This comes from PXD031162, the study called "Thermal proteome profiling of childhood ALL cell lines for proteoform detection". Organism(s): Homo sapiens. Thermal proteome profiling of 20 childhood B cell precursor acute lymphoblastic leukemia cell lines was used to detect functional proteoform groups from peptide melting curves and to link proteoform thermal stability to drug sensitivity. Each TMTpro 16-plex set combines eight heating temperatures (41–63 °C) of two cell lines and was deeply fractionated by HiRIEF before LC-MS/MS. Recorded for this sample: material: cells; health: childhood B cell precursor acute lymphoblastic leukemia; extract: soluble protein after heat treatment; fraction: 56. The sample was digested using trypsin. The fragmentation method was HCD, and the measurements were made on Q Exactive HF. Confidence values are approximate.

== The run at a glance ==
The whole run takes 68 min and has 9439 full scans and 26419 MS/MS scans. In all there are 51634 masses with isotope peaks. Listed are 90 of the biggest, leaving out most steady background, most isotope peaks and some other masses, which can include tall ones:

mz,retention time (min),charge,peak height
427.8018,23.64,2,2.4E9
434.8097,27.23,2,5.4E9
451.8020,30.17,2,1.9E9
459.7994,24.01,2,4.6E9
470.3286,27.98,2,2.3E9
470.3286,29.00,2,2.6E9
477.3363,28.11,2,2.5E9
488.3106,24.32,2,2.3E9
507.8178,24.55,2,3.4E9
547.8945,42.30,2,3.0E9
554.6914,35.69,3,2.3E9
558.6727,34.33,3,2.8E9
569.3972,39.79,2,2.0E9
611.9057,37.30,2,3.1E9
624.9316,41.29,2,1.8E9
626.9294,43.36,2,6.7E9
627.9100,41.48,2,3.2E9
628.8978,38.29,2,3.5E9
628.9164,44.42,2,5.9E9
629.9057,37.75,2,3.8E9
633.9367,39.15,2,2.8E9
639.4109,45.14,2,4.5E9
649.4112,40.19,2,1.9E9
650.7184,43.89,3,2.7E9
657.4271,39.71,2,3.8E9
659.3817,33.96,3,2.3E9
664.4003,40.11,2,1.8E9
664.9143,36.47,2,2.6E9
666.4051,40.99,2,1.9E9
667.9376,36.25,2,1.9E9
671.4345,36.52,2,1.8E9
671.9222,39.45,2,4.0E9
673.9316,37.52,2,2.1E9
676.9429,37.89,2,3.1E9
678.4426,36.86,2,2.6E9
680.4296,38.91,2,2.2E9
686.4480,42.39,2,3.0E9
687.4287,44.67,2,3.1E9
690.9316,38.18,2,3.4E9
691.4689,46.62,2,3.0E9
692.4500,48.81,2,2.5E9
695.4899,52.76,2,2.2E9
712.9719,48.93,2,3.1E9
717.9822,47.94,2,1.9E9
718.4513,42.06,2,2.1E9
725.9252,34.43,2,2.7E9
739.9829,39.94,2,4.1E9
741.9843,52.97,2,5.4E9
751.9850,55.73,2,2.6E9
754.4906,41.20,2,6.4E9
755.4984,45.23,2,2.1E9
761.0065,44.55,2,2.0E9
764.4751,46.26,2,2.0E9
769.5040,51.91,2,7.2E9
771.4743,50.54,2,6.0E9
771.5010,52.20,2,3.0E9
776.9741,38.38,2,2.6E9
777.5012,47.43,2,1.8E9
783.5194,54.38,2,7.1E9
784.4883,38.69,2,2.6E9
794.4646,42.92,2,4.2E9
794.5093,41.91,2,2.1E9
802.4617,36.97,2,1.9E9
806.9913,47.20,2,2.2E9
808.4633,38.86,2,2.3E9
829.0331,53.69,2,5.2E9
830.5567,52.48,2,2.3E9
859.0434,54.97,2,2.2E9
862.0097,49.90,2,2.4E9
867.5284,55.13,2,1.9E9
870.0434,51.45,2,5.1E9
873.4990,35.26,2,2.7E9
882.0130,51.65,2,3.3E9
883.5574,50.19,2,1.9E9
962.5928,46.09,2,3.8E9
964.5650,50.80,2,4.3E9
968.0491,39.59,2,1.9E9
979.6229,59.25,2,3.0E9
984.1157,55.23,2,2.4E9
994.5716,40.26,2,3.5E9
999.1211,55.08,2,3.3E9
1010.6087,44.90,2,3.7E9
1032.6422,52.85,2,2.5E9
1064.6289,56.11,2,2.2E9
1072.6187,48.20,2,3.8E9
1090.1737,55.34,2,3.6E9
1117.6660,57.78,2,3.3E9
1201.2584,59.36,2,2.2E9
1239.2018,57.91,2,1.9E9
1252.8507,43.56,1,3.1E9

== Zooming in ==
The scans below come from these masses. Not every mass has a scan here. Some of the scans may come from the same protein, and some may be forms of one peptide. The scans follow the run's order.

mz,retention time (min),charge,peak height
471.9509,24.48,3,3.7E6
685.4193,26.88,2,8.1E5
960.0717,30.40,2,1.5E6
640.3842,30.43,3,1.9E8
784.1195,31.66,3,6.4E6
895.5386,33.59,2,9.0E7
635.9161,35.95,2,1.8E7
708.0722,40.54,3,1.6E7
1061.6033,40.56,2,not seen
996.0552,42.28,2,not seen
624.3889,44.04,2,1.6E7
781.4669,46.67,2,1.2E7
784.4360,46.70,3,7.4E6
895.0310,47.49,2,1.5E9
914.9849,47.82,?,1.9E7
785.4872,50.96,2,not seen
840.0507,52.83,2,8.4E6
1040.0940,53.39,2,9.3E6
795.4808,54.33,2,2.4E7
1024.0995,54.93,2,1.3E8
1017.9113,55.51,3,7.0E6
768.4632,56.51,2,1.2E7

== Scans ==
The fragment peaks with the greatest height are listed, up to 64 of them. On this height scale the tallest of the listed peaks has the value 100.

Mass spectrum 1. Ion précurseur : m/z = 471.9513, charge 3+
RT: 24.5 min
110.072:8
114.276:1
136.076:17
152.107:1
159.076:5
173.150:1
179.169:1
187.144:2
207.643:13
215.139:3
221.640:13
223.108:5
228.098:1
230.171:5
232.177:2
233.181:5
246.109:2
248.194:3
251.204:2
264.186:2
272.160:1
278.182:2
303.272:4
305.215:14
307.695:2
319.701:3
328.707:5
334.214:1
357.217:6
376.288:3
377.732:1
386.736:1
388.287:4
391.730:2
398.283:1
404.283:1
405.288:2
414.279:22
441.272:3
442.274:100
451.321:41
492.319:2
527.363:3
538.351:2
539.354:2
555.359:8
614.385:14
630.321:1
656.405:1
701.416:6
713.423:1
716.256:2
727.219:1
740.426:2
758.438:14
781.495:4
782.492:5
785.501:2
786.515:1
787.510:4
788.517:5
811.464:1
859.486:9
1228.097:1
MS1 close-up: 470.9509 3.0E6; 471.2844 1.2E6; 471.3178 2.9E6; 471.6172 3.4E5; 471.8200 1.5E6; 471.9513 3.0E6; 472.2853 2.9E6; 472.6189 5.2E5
Peak identities:
110.07	H immonium
136.08	Y immonium
159.08	int. TG
187.14	int. IT-CO
215.14	int. IT
221.64	b1^2
228.10	int. TGS-H2O
246.11	int. TGS
272.16	int. ITG
278.18	b2^2
305.22	tag ion
307.70	y2^2
319.70	b3-H2O^2
328.71	b3^2
357.22	b4^2
391.73	b5-H2O^2
414.28	a1
442.27	b1
451.32	y1
527.36	a2
555.36	b2
614.39	y2
656.41	b3
701.42	y3
713.42	b4
740.43	y4-H2O
758.44	y4
859.49	y5
Candidate sequences:
* [TMTpro]-HITGSYK[TMTpro] [99%]

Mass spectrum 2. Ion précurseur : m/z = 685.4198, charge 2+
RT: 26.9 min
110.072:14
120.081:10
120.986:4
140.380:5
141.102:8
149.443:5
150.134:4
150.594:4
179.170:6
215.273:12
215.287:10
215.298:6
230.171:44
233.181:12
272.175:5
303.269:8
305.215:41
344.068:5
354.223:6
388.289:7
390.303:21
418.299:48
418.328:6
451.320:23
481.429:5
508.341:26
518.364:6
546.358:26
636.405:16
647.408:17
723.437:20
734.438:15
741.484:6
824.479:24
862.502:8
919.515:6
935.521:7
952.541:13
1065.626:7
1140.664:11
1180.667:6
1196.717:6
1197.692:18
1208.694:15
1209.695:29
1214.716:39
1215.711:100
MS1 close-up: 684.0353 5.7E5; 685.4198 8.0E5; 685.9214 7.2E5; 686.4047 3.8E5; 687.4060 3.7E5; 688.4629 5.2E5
Peak identities:
305.22	tag ion
390.30	a1
418.30	b1
451.32	y1
508.34	y2
518.36	a2
546.36	b2
636.41	y3
647.41	b3
723.44	y4
734.44	b4
824.48	y5
862.50	b5
919.52	b6
935.52	y6-NH3
952.54	y6
Candidate sequences:
* [TMTpro]-LQTSQGK[TMTpro] [99%]

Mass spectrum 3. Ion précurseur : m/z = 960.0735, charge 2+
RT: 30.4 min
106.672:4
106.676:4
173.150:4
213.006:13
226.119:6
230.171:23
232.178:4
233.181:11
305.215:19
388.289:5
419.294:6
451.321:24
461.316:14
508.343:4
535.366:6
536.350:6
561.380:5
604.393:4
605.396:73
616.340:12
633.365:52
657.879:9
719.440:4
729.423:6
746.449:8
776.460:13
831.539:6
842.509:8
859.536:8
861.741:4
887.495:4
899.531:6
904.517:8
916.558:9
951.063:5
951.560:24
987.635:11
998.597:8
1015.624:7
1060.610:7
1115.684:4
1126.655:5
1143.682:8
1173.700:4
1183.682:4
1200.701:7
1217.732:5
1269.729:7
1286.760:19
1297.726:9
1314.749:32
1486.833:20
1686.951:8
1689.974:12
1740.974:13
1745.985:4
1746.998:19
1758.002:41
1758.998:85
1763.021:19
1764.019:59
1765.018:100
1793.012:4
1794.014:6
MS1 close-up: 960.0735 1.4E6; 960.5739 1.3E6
Peak identities:
305.22	tag ion
451.32	y1
461.32	b1
508.34	y2
605.40	y3
616.34	b3-NH3
633.37	b3
657.88	b10^2
719.44	y4
729.42	b4-NH3
746.45	b4
776.46	y5
831.54	a5
842.51	b5-NH3
859.54	b5
887.50	y6-NH3
899.53	b6-NH3
904.52	y6
916.56	b6
951.06	precursor-H2O^2
951.56	precursor-NH3^2
987.64	a7
998.60	b7-NH3
1015.62	b7
1060.61	y8
1115.68	a8
1126.66	b8-NH3
1143.68	b8
1173.70	y9
1183.68	b9-NH3
1200.70	b9
1286.76	a10
1297.73	b10-NH3
1314.75	b10
Candidate sequences:
* [TMTpro]-RGDIIGVQGNPGK[TMTpro] [99%]

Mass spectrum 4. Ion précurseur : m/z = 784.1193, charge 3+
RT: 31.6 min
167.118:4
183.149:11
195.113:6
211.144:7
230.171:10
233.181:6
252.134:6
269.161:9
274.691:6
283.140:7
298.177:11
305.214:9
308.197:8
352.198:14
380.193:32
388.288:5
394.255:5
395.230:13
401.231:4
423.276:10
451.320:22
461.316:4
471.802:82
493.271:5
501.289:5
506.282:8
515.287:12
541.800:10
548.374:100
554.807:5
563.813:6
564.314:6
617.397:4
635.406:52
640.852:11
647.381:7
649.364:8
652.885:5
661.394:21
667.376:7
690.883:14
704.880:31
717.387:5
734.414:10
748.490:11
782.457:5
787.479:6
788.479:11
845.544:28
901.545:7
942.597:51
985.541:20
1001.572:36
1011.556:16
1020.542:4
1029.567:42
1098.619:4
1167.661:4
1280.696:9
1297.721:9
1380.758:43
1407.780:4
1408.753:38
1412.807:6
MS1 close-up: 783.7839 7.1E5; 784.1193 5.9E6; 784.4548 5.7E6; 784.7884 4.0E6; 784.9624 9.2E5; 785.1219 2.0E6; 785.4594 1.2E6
Peak identities:
167.12	int. PP-CO
183.15	int. PI-CO
195.11	int. PP
211.14	int. PI
252.13	int. PPG
274.69	y2^2
283.14	int. PGQ
298.18	int. PIS
305.21	tag ion
308.20	int. PPI
380.19	int. PPGQ
395.23	int. PPIS
423.28	y5^2
451.32	y1
461.32	b1
471.80	y6^2
506.28	b7-H2O^2
515.29	b7^2
548.37	y2
554.81	b8-H2O^2
563.81	b8^2
564.31	b8^2 isotope
617.40	y3-H2O
635.41	y3
640.85	b10^2
647.38	b3
652.89	y10-NH3^2
661.39	y10^2
704.88	b11^2
717.39	b4-NH3
734.41	b4
748.49	y4
845.54	y5
942.60	y6
1001.57	a7
1011.56	b7-H2O
1029.57	b7
1280.70	b10
1380.76	a11
1408.75	b11
Candidate sequences:
* [TMTpro]-RGESPPTPPGQPPISPK[TMTpro] [99%]

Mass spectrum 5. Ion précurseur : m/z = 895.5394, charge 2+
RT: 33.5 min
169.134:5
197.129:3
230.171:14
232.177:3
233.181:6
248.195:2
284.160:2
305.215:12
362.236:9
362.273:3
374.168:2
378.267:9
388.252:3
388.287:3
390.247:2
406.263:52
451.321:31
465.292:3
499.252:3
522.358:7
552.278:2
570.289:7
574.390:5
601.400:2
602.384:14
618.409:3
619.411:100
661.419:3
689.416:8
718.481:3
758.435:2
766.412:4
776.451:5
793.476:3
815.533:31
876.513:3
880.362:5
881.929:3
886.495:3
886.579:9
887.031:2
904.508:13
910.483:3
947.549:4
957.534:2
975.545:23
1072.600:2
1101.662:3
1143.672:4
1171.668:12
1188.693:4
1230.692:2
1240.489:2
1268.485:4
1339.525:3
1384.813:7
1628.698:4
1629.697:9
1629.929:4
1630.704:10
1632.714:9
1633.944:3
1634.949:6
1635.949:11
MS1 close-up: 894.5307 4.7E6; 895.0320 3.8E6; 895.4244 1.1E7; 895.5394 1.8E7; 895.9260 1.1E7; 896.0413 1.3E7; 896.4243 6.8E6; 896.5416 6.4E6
Peak identities:
169.13	int. PV-CO
197.13	int. PV
284.16	int. PVS
305.22	tag ion
374.17	int. SSQA
378.27	a1
406.26	b1
451.32	y1
499.25	int. PVSSQ
522.36	y2
570.29	int. PVSSQA
574.39	a3
601.40	y3-H2O
602.38	b3
619.41	y3
661.42	a4
689.42	b4
718.48	y4
758.44	b5-H2O
776.45	b5
815.53	y5
876.51	a6
886.50	b6-H2O
887.03	precursor-NH3^2
904.51	b6
947.55	a7
957.53	b7-H2O
975.55	b7
1072.60	b8
1101.66	y8
1143.67	a9
1171.67	b9
1188.69	y9
1384.81	y11
Candidate sequences:
* [TMTpro]-TPVSSQAPVPAK[TMTpro] [99%]

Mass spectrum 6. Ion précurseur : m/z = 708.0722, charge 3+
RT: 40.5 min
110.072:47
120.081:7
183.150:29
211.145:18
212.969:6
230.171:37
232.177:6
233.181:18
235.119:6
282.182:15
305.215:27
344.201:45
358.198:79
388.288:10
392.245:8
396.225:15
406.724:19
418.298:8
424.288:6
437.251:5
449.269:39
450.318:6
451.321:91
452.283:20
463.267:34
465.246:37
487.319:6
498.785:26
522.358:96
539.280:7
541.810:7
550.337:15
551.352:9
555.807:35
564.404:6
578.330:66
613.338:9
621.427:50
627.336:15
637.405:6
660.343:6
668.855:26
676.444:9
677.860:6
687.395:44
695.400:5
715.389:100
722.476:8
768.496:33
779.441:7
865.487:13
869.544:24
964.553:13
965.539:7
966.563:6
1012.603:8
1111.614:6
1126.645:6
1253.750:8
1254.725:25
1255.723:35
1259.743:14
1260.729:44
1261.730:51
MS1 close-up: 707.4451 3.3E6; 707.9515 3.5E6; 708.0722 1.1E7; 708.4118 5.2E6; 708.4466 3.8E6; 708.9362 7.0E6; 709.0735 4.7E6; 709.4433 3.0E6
Peak identities:
110.07	H immonium
120.08	F immonium
183.15	int. PL-CO
211.15	int. PL
235.12	int. HP
282.18	int. PLA
305.22	tag ion
358.20	b3^2
396.23	int. PLAN
406.72	b4^2
437.25	a1
451.32	y1
463.27	b5^2
465.25	b1
498.79	b6^2
522.36	y2
539.28	int. PLANE[Methyl]
550.34	a2
555.81	b7^2
578.33	b2
621.43	y3
627.34	b8^2
668.86	b9-H2O^2
677.86	b9^2
687.40	a3
715.39	b3
768.50	y4
869.54	y5
1012.60	y6
1126.65	y7
Candidate sequences:
* [TMTpro]-C[Carbamidomethyl]LHPLANE[Methyl]TFVAK[TMTpro] [90%]

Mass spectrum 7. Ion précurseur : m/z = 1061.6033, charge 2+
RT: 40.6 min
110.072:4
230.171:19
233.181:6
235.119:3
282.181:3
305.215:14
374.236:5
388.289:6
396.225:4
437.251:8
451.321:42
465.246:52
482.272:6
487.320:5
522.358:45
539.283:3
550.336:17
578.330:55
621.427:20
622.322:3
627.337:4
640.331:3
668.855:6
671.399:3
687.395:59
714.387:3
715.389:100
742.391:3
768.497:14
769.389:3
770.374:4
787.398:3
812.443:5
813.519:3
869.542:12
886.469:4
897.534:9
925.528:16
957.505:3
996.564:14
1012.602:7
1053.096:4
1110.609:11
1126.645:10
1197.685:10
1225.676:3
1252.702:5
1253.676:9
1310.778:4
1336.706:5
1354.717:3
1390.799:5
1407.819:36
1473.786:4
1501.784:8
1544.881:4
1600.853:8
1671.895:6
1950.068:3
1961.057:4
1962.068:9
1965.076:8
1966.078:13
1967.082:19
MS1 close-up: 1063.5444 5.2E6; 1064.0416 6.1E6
Same neutral mass as scan 6, in a different charge state and at about the same time. The peaks in common include scan 6's b8^2, y1, y2, y3, y4, y5, y6 and y7.
Peak identities:
110.07	H immonium
235.12	int. HP
282.18	int. PLA
305.22	tag ion
396.23	int. PLAN
437.25	a1
451.32	y1
465.25	b1
522.36	y2
539.28	int. PLANE[Methyl]
550.34	a2
578.33	b2
621.43	y3
627.34	b8^2
640.33	int. PLANE[Methyl]T
668.86	b9-H2O^2
687.40	a3
715.39	b3
742.39	b10-H2O^2
768.50	y4
812.44	b4
869.54	y5
897.53	a5
925.53	b5
996.56	b6
1012.60	y6
1053.10	precursor-NH3^2
1110.61	b7
1126.65	y7
1197.69	y8
1225.68	a8
1253.68	b8
1310.78	y9
1336.71	b9-H2O
1354.72	b9
1390.80	y10-NH3
1407.82	y10
1473.79	a10
1501.78	b10
1544.88	y11
1600.85	b11
1671.90	b12
Candidate sequences:
* [TMTpro]-C[Carbamidomethyl]LHPLANE[Methyl]TFVAK[TMTpro] [90%]

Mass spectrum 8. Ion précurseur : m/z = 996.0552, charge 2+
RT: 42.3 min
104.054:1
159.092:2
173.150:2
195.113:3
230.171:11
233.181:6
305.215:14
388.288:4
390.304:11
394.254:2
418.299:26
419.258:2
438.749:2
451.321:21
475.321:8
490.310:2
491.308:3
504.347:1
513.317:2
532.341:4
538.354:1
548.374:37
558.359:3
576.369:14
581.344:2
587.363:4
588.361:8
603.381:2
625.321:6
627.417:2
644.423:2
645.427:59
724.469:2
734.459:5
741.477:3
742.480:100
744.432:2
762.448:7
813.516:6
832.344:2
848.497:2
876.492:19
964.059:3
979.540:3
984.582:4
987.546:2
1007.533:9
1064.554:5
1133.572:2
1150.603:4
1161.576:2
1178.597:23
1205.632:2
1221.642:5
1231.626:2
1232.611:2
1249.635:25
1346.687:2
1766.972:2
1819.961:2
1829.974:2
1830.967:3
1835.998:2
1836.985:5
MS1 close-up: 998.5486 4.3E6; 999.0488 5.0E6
Peak identities:
104.05	M immonium
159.09	W immonium
195.11	int. PP
305.22	tag ion
390.30	a1
418.30	b1
451.32	y1
475.32	b2
548.37	y2
558.36	b3-H2O
576.37	b3
627.42	y3-H2O
645.43	y3
724.47	y4-H2O
734.46	a4
742.48	y4
744.43	b4-H2O
762.45	b4
813.52	y5
848.50	a5
876.49	b5
979.54	a6
984.58	y7
987.55	precursor-NH3^2
1007.53	b6
1064.55	b7
1150.60	a8
1161.58	b8-NH3
1178.60	b8
1221.64	a9
1231.63	b9-H2O
1232.61	b9-NH3
1249.64	b9
1346.69	b10
Candidate sequences:
* [TMTpro]-IGTWNMGNAPPPK[TMTpro] [99%]

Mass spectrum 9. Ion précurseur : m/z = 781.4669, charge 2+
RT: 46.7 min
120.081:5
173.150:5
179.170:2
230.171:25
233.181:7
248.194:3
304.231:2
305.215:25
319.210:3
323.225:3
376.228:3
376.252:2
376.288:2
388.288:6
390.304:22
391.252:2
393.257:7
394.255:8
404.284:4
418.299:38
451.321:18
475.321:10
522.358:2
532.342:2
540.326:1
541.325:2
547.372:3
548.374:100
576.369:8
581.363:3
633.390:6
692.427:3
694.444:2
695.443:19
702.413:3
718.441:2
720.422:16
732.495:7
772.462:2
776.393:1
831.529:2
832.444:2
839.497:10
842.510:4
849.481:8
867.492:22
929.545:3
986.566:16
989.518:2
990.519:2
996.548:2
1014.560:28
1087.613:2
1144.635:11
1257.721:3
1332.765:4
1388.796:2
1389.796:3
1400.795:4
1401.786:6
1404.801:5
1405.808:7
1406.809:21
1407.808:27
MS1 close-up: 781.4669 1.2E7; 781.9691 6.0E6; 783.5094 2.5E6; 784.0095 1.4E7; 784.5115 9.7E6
Peak identities:
120.08	F immonium
305.22	tag ion
390.30	a1
418.30	b1
451.32	y1
475.32	b2
548.37	y2
576.37	b3
633.39	b4
692.43	a5
695.44	y3
702.41	b5-H2O
720.42	b5
772.46	precursor-H2O^2
839.50	a6
842.51	y4
849.48	b6-H2O
867.49	b6
929.55	y5
986.57	y6
996.55	b7-H2O
1014.56	b7
1087.61	y7
1144.64	y8
Candidate sequences:
* [TMTpro]-IGTGSFFPK[TMTpro] [99%]

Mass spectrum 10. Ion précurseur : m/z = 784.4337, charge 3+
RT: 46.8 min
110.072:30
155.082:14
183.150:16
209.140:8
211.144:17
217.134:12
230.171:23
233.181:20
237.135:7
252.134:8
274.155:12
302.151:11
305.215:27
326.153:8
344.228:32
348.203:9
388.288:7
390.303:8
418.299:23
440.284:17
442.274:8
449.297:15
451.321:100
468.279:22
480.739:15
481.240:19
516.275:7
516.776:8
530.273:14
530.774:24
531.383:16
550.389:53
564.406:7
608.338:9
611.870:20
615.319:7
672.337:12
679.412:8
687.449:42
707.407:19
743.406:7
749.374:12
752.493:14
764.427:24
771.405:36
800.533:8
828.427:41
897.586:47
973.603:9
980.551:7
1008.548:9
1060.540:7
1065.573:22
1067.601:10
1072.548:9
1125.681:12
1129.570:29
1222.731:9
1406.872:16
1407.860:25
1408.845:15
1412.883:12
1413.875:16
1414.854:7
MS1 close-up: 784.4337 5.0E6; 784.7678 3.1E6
Peak identities:
110.07	H immonium
155.08	int. GP
183.15	int. PL-CO
209.14	int. HV-CO
211.14	int. PL
237.14	int. HV
252.13	int. GPP
302.15	int. GPF
305.22	tag ion
326.15	int. PPM
344.23	y3^2
348.20	int. PLH
440.28	a1
449.30	y5^2
451.32	y1
468.28	b1
550.39	y2
608.34	b3-CH4SO
611.87	y8^2
615.32	b2
672.34	b3
687.45	y3
707.41	b4-CH4SO
743.41	a4
764.43	b5-CH4SO
771.41	b4
800.53	y4
828.43	b5
897.59	y5
1008.55	b7-CH4SO
1065.57	b8-CH4SO
1072.55	b7
1125.68	y7
1129.57	b8
1222.73	y8
Candidate sequences:
* [TMTpro]-YM[Oxidation]GVGPFGPPMPLHVK[TMTpro] [99%]

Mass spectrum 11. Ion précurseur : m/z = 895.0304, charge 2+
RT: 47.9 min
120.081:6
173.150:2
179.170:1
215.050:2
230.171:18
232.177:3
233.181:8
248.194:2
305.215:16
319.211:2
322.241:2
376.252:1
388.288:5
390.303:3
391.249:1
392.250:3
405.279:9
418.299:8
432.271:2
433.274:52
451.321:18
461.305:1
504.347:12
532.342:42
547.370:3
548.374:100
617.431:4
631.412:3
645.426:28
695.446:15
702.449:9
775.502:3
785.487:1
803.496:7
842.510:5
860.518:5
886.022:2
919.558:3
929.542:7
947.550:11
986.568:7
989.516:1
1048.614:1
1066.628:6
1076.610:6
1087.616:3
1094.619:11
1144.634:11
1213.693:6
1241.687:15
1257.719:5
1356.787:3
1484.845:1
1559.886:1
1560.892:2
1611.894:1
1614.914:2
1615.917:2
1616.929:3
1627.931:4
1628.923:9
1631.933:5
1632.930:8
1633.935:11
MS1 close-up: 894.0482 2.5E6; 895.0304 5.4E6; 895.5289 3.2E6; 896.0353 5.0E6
Compared with scan 9, the neutral mass is about 227.13 Da heavier. The peaks in common include scan 9's y1, y2, y3, y4, y5, y6, y7 and y8. Shifted by that mass: that scan's b1 to 645.43 (b3 here), b2 to 702.45 (b4 here), b3 to 803.50 (b5 here), b4 to 860.52 (b6 here), b5 to 947.55 (b7 here).
Peak identities:
120.08	F immonium
305.22	tag ion
405.28	a1
433.27	b1
451.32	y1
504.35	a2
532.34	b2
548.37	y2
617.43	a3
645.43	b3
695.45	y3
702.45	b4
775.50	a5
785.49	b5-H2O
803.50	b5
842.51	y4
860.52	b6
886.02	precursor-H2O^2
919.56	a7
929.54	y5
947.55	b7
986.57	y6
1066.63	a8
1076.61	b8-H2O
1087.62	y7
1094.62	b8
1144.63	y8
1213.69	a9
1241.69	b9
1257.72	y9
1356.79	y10
Candidate sequences:
* [TMTpro]-QVIGTGSFFPK[TMTpro] [99%]

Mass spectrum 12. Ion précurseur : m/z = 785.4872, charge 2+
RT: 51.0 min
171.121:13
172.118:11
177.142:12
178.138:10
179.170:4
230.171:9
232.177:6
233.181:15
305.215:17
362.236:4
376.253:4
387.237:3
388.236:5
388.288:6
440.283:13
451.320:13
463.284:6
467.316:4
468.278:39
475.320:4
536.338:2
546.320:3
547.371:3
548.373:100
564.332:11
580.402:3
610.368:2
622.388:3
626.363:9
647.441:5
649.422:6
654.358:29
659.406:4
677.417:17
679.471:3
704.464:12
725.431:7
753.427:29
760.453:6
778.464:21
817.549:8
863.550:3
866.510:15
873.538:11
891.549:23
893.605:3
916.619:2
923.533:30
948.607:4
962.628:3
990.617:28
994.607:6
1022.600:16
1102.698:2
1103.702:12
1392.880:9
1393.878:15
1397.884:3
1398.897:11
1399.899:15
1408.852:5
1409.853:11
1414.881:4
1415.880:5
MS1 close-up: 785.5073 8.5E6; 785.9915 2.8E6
Peak identities:
305.22	tag ion
440.28	a1
451.32	y1
468.28	b1
548.37	y2
626.36	a2
647.44	y3
654.36	b2
704.46	y4
725.43	a3
753.43	b3
817.55	y5
866.51	b4
916.62	y6
923.53	b5
994.61	a6
1022.60	b6
1102.70	y7
Candidate sequences:
* [TMTpro]-YWVLGVPK[TMTpro] [99%]

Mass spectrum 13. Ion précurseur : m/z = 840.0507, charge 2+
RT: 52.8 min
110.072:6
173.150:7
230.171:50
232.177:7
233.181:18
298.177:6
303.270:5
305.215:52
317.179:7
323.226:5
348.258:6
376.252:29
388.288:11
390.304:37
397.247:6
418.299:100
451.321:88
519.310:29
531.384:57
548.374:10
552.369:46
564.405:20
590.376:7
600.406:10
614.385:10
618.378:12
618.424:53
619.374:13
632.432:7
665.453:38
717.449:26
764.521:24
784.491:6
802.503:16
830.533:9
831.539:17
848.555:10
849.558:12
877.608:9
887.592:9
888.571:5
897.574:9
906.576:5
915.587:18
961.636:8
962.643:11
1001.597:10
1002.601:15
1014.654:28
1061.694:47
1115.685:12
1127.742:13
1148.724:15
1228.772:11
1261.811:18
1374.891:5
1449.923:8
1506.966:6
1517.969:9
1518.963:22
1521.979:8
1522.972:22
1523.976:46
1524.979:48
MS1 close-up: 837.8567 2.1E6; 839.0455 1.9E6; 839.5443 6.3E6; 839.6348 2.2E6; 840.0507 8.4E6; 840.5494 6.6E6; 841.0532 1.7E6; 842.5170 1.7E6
Peak identities:
298.18	int. LSP
305.22	tag ion
390.30	a1
397.25	int. PSIV
418.30	b1
451.32	y1
531.38	b2
552.37	y2
600.41	b3-H2O
665.45	y3
764.52	y4
784.49	b5-H2O
802.50	b5
831.54	precursor-NH3^2
877.61	y5
887.59	a6
897.57	b6-H2O
915.59	b6
1014.65	b7
1061.69	y7
1127.74	b8
1148.72	y8
1261.81	y9
Candidate sequences:
* [TMTpro]-ILSPSIVLTK[TMTpro] [99%]

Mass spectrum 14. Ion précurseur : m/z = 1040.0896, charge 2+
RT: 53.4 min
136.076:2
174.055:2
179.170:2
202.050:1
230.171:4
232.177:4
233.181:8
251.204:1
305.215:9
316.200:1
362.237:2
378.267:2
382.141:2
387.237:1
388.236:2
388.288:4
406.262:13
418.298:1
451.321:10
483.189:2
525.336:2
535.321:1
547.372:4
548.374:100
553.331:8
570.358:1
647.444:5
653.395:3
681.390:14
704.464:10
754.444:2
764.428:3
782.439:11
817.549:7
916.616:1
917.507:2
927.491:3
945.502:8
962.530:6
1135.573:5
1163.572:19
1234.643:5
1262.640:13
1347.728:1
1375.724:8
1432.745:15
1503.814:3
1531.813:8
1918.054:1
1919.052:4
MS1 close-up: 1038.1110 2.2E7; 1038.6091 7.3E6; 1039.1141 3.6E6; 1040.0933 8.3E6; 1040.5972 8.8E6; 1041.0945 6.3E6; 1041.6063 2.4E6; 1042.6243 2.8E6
Against scan 12, the neutral mass is about 509.20 Da heavier. The peaks in common include scan 12's y1, y2, y3, y4, y5 and y6. Moved by the same mass: that scan's b2 to 1163.57 (b6 here), b3 to 1262.64 (b7 here), b4 to 1375.72 (b8 here), b5 to 1432.75 (b9 here), b6 to 1531.81 (b10 here).
Peak identities:
136.08	Y immonium
305.22	tag ion
378.27	a1
382.14	int. YW[Dioxidation]
406.26	b1
451.32	y1
483.19	int. TYW[Dioxidation]
525.34	a2
535.32	b2-H2O
548.37	y2
553.33	b2
647.44	y3
653.40	a3
681.39	b3
704.46	y4
754.44	a4
764.43	b4-H2O
782.44	b4
817.55	y5
916.62	y6
917.51	a5
927.49	b5-H2O
945.50	b5
1135.57	a6
1163.57	b6
1234.64	a7
1262.64	b7
1347.73	a8
1375.72	b8
1432.75	b9
1503.81	a10
1531.81	b10
Candidate sequences:
* [TMTpro]-TFQTYW[Dioxidation]VLGVPK[TMTpro] [90%]

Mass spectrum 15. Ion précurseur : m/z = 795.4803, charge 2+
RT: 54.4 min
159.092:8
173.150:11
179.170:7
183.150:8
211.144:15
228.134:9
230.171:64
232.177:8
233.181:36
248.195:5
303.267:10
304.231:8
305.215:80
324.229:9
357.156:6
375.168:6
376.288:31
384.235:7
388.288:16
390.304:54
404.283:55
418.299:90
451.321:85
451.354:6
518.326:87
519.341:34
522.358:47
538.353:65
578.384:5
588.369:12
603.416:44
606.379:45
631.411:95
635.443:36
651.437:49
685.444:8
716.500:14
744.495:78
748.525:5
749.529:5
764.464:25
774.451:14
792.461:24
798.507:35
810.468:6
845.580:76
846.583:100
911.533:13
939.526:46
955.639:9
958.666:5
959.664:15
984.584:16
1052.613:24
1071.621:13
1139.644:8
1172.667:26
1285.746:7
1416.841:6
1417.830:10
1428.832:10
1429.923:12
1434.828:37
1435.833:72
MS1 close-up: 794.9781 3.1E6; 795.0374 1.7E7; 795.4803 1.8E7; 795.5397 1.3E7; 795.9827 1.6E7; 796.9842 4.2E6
Peak identities:
159.09	W immonium
305.22	tag ion
357.16	int. TSW-H2O
375.17	int. TSW
390.30	a1
418.30	b1
451.32	y1
538.35	y2
578.38	a3
588.37	b3-H2O
606.38	b3
651.44	y3
764.46	a4
774.45	b4-H2O
792.46	b4
798.51	y4
911.53	a5
939.53	b5
984.58	y5
1052.61	b6
1071.62	y6
1139.64	b7
1172.67	y7
Candidate sequences:
* [TMTpro]-ITSWFLSK[TMTpro] [99%]

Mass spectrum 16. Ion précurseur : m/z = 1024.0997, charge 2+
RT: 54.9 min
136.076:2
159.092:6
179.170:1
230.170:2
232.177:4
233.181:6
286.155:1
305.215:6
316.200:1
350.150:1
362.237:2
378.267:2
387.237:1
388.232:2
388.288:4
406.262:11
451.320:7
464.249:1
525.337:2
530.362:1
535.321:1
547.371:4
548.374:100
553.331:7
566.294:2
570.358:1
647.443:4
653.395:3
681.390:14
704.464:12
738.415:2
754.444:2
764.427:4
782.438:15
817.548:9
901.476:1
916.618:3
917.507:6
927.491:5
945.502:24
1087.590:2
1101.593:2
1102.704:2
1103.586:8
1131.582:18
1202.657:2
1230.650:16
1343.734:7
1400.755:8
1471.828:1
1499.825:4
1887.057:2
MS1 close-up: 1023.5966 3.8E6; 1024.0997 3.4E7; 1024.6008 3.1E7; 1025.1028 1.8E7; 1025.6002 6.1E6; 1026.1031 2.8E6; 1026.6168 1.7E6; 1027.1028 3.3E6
Against scan 14, this peptide measures about 31.98 Da lighter. The peaks in common include scan 14's b4, b5, y1, y2, y3, y4, y5 and y6. Shifted by that mass: that scan's b6 to 1131.58, b7 to 1230.65, b8 to 1343.73, b9 to 1400.76, b10 to 1499.83.
Peak identities:
136.08	Y immonium
159.09	W immonium
286.16	int. WV
305.22	tag ion
350.15	int. YW
378.27	a1
406.26	b1
451.32	y1
525.34	a2
530.36	y2-H2O
535.32	b2-H2O
548.37	y2
553.33	b2
647.44	y3
653.40	a3
681.39	b3
704.46	y4
754.44	a4
764.43	b4-H2O
782.44	b4
817.55	y5
916.62	y6
917.51	a5
927.49	b5-H2O
945.50	b5
1102.70	y7
1103.59	a6
1131.58	b6
1202.66	a7
1230.65	b7
1343.73	b8
1400.76	b9
1471.83	a10
1499.83	b10
Candidate sequences:
* [TMTpro]-TFQTYWVLGVPK[TMTpro] [99%]

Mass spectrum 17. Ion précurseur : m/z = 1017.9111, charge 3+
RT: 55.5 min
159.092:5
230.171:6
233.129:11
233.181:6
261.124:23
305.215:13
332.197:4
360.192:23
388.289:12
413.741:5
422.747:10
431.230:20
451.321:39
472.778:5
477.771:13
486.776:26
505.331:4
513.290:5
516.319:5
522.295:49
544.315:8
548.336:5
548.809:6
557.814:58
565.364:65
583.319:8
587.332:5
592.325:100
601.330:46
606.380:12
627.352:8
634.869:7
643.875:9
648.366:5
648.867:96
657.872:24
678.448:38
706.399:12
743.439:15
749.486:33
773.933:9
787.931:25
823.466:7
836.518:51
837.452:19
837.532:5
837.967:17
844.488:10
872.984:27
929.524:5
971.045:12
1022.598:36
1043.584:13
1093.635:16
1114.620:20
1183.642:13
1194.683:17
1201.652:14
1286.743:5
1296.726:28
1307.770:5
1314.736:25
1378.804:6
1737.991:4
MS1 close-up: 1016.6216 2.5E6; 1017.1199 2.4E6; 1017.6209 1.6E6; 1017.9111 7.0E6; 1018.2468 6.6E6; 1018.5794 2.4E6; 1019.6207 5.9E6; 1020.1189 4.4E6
Peak identities:
159.09	W immonium
233.13	int. PY-CO
261.12	int. PY
305.22	tag ion
360.19	int. PYV
413.74	b5-H2O^2
422.75	b5^2
431.23	int. PYVA
451.32	y1
477.77	b6-H2O^2
486.78	b6^2
505.33	b2
513.29	b7-H2O^2
522.30	b7^2
544.32	int. PYVAL
548.34	y2-NH3
548.81	b8-H2O^2
557.81	b8^2
565.36	y2
592.33	b9-H2O^2
601.33	b9^2
606.38	b3
648.87	b10-H2O^2
657.87	b10^2
678.45	y3
706.40	b11^2
743.44	b4
749.49	y4
787.93	b12^2
836.52	y5
844.49	b5
872.98	b14^2
929.52	b15^2
971.05	b16-H2O^2
1022.60	y6
1043.58	b7
1093.64	y7
1114.62	b8
1183.64	b9-H2O
1194.68	y8
1201.65	b9
1286.74	a10
1296.73	b10-H2O
1307.77	y9
1314.74	b10
1378.80	y10
1737.99	y13
Candidate sequences:
* [TMTpro]-SLTHTQAASLPYVALTAWSAINK[TMTpro] [99%]

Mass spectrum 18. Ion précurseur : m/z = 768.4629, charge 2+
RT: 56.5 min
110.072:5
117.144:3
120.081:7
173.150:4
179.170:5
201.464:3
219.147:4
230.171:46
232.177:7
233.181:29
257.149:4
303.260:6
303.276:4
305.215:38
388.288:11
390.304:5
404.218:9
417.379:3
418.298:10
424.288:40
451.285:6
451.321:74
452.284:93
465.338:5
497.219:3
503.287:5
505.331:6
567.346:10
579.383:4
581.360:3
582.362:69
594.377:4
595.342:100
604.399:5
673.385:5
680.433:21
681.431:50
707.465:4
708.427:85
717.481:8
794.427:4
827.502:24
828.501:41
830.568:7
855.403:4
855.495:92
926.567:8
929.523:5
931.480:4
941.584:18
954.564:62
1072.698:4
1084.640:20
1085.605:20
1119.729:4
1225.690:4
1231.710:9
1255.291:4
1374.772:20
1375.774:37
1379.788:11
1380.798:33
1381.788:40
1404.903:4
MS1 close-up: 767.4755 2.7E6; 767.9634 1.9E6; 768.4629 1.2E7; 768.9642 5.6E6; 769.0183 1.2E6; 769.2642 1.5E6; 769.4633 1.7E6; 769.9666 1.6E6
Peak identities:
120.08	F immonium
257.15	int. E[Methyl]L
305.22	tag ion
404.22	int. E[Methyl]LF
424.29	a1
451.32	y1
452.28	b1
503.29	int. E[Methyl]LFV
567.35	a2
582.36	y2
595.34	b2
680.43	a3
681.43	y3
708.43	b3
827.50	a4
828.50	y4
855.50	b4
926.57	a5
941.58	y5
954.56	b5
1084.64	y6
1085.61	b6
Candidate sequences:
* [TMTpro]-FE[Methyl]LFVMK[TMTpro] [90%]

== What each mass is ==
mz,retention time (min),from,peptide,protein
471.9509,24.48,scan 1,[TMTpro]-HITGSYK[TMTpro],KARS1
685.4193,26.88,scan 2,[TMTpro]-LQTSQGK[TMTpro],INPP5D
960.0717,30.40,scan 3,[TMTpro]-RGDIIGVQGNPGK[TMTpro],KARS1
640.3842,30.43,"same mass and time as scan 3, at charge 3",[TMTpro]-RGDIIGVQGNPGK[TMTpro],KARS1
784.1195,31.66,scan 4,[TMTpro]-RGESPPTPPGQPPISPK[TMTpro],INPP5D
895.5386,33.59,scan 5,[TMTpro]-TPVSSQAPVPAK[TMTpro],INPP5D
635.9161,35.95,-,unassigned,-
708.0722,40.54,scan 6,[TMTpro]-C[Carbamidomethyl]LHPLANE[Methyl]TFVAK[TMTpro],FHL1 (or a close relative)
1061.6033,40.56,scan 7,[TMTpro]-C[Carbamidomethyl]LHPLANE[Methyl]TFVAK[TMTpro],FHL1 (or a close relative)
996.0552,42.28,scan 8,[TMTpro]-IGTWNMGNAPPPK[TMTpro],INPP5D
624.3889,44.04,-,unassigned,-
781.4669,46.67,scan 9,[TMTpro]-IGTGSFFPK[TMTpro],FHL1 (or a close relative)
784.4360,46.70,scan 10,[TMTpro]-YM[Oxidation]GVGPFGPPMPLHVK[TMTpro],INPP5D
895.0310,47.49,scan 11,[TMTpro]-QVIGTGSFFPK[TMTpro],FHL1 (or a close relative)
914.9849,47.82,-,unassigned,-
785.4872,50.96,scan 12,[TMTpro]-YWVLGVPK[TMTpro],PLD4
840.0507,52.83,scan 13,[TMTpro]-ILSPSIVLTK[TMTpro],INPP5D
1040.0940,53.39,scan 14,[TMTpro]-TFQTYW[Dioxidation]VLGVPK[TMTpro],PLD4
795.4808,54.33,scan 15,[TMTpro]-ITSWFLSK[TMTpro],INPP5D
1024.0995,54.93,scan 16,[TMTpro]-TFQTYWVLGVPK[TMTpro],PLD4
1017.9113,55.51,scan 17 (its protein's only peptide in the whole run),[TMTpro]-SLTHTQAASLPYVALTAWSAINK[TMTpro],RTN4IP1 (rests on one peptide)
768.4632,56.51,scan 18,[TMTpro]-FE[Methyl]LFVMK[TMTpro],KARS1

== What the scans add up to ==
- Scans 1, 3 and 18: 3 peptides of Lysine--tRNA ligase (KARS1, Q15046). These scans cover residues 178-190, 364-370 and 486-492 of its 597 residues.
- Scans 2, 4, 5, 8, 10, 13 and 15: 7 peptides of Phosphatidylinositol 3,4,5-trisphosphate 5-phosphatase 1 (INPP5D, Q92835). These scans cover residues 408-420, 422-429, 853-859, 915-930, 957-973, 1055-1064 and 1108-1119 of its 1189 residues.
- Scans 6, 7, 9 and 11: 3 peptides of Isoform 1 of Four and a half LIM domains protein 1 (FHL1, Q13642-1). These scans cover residues 71-83 and 134-144 of its 280 residues. Each could also come from a close relative.
- Scans 12, 14 and 16: 2 peptides of 5'-3' exonuclease PLD4 (PLD4, Q96BZ4). These scans cover residues 260-271 of its 506 residues.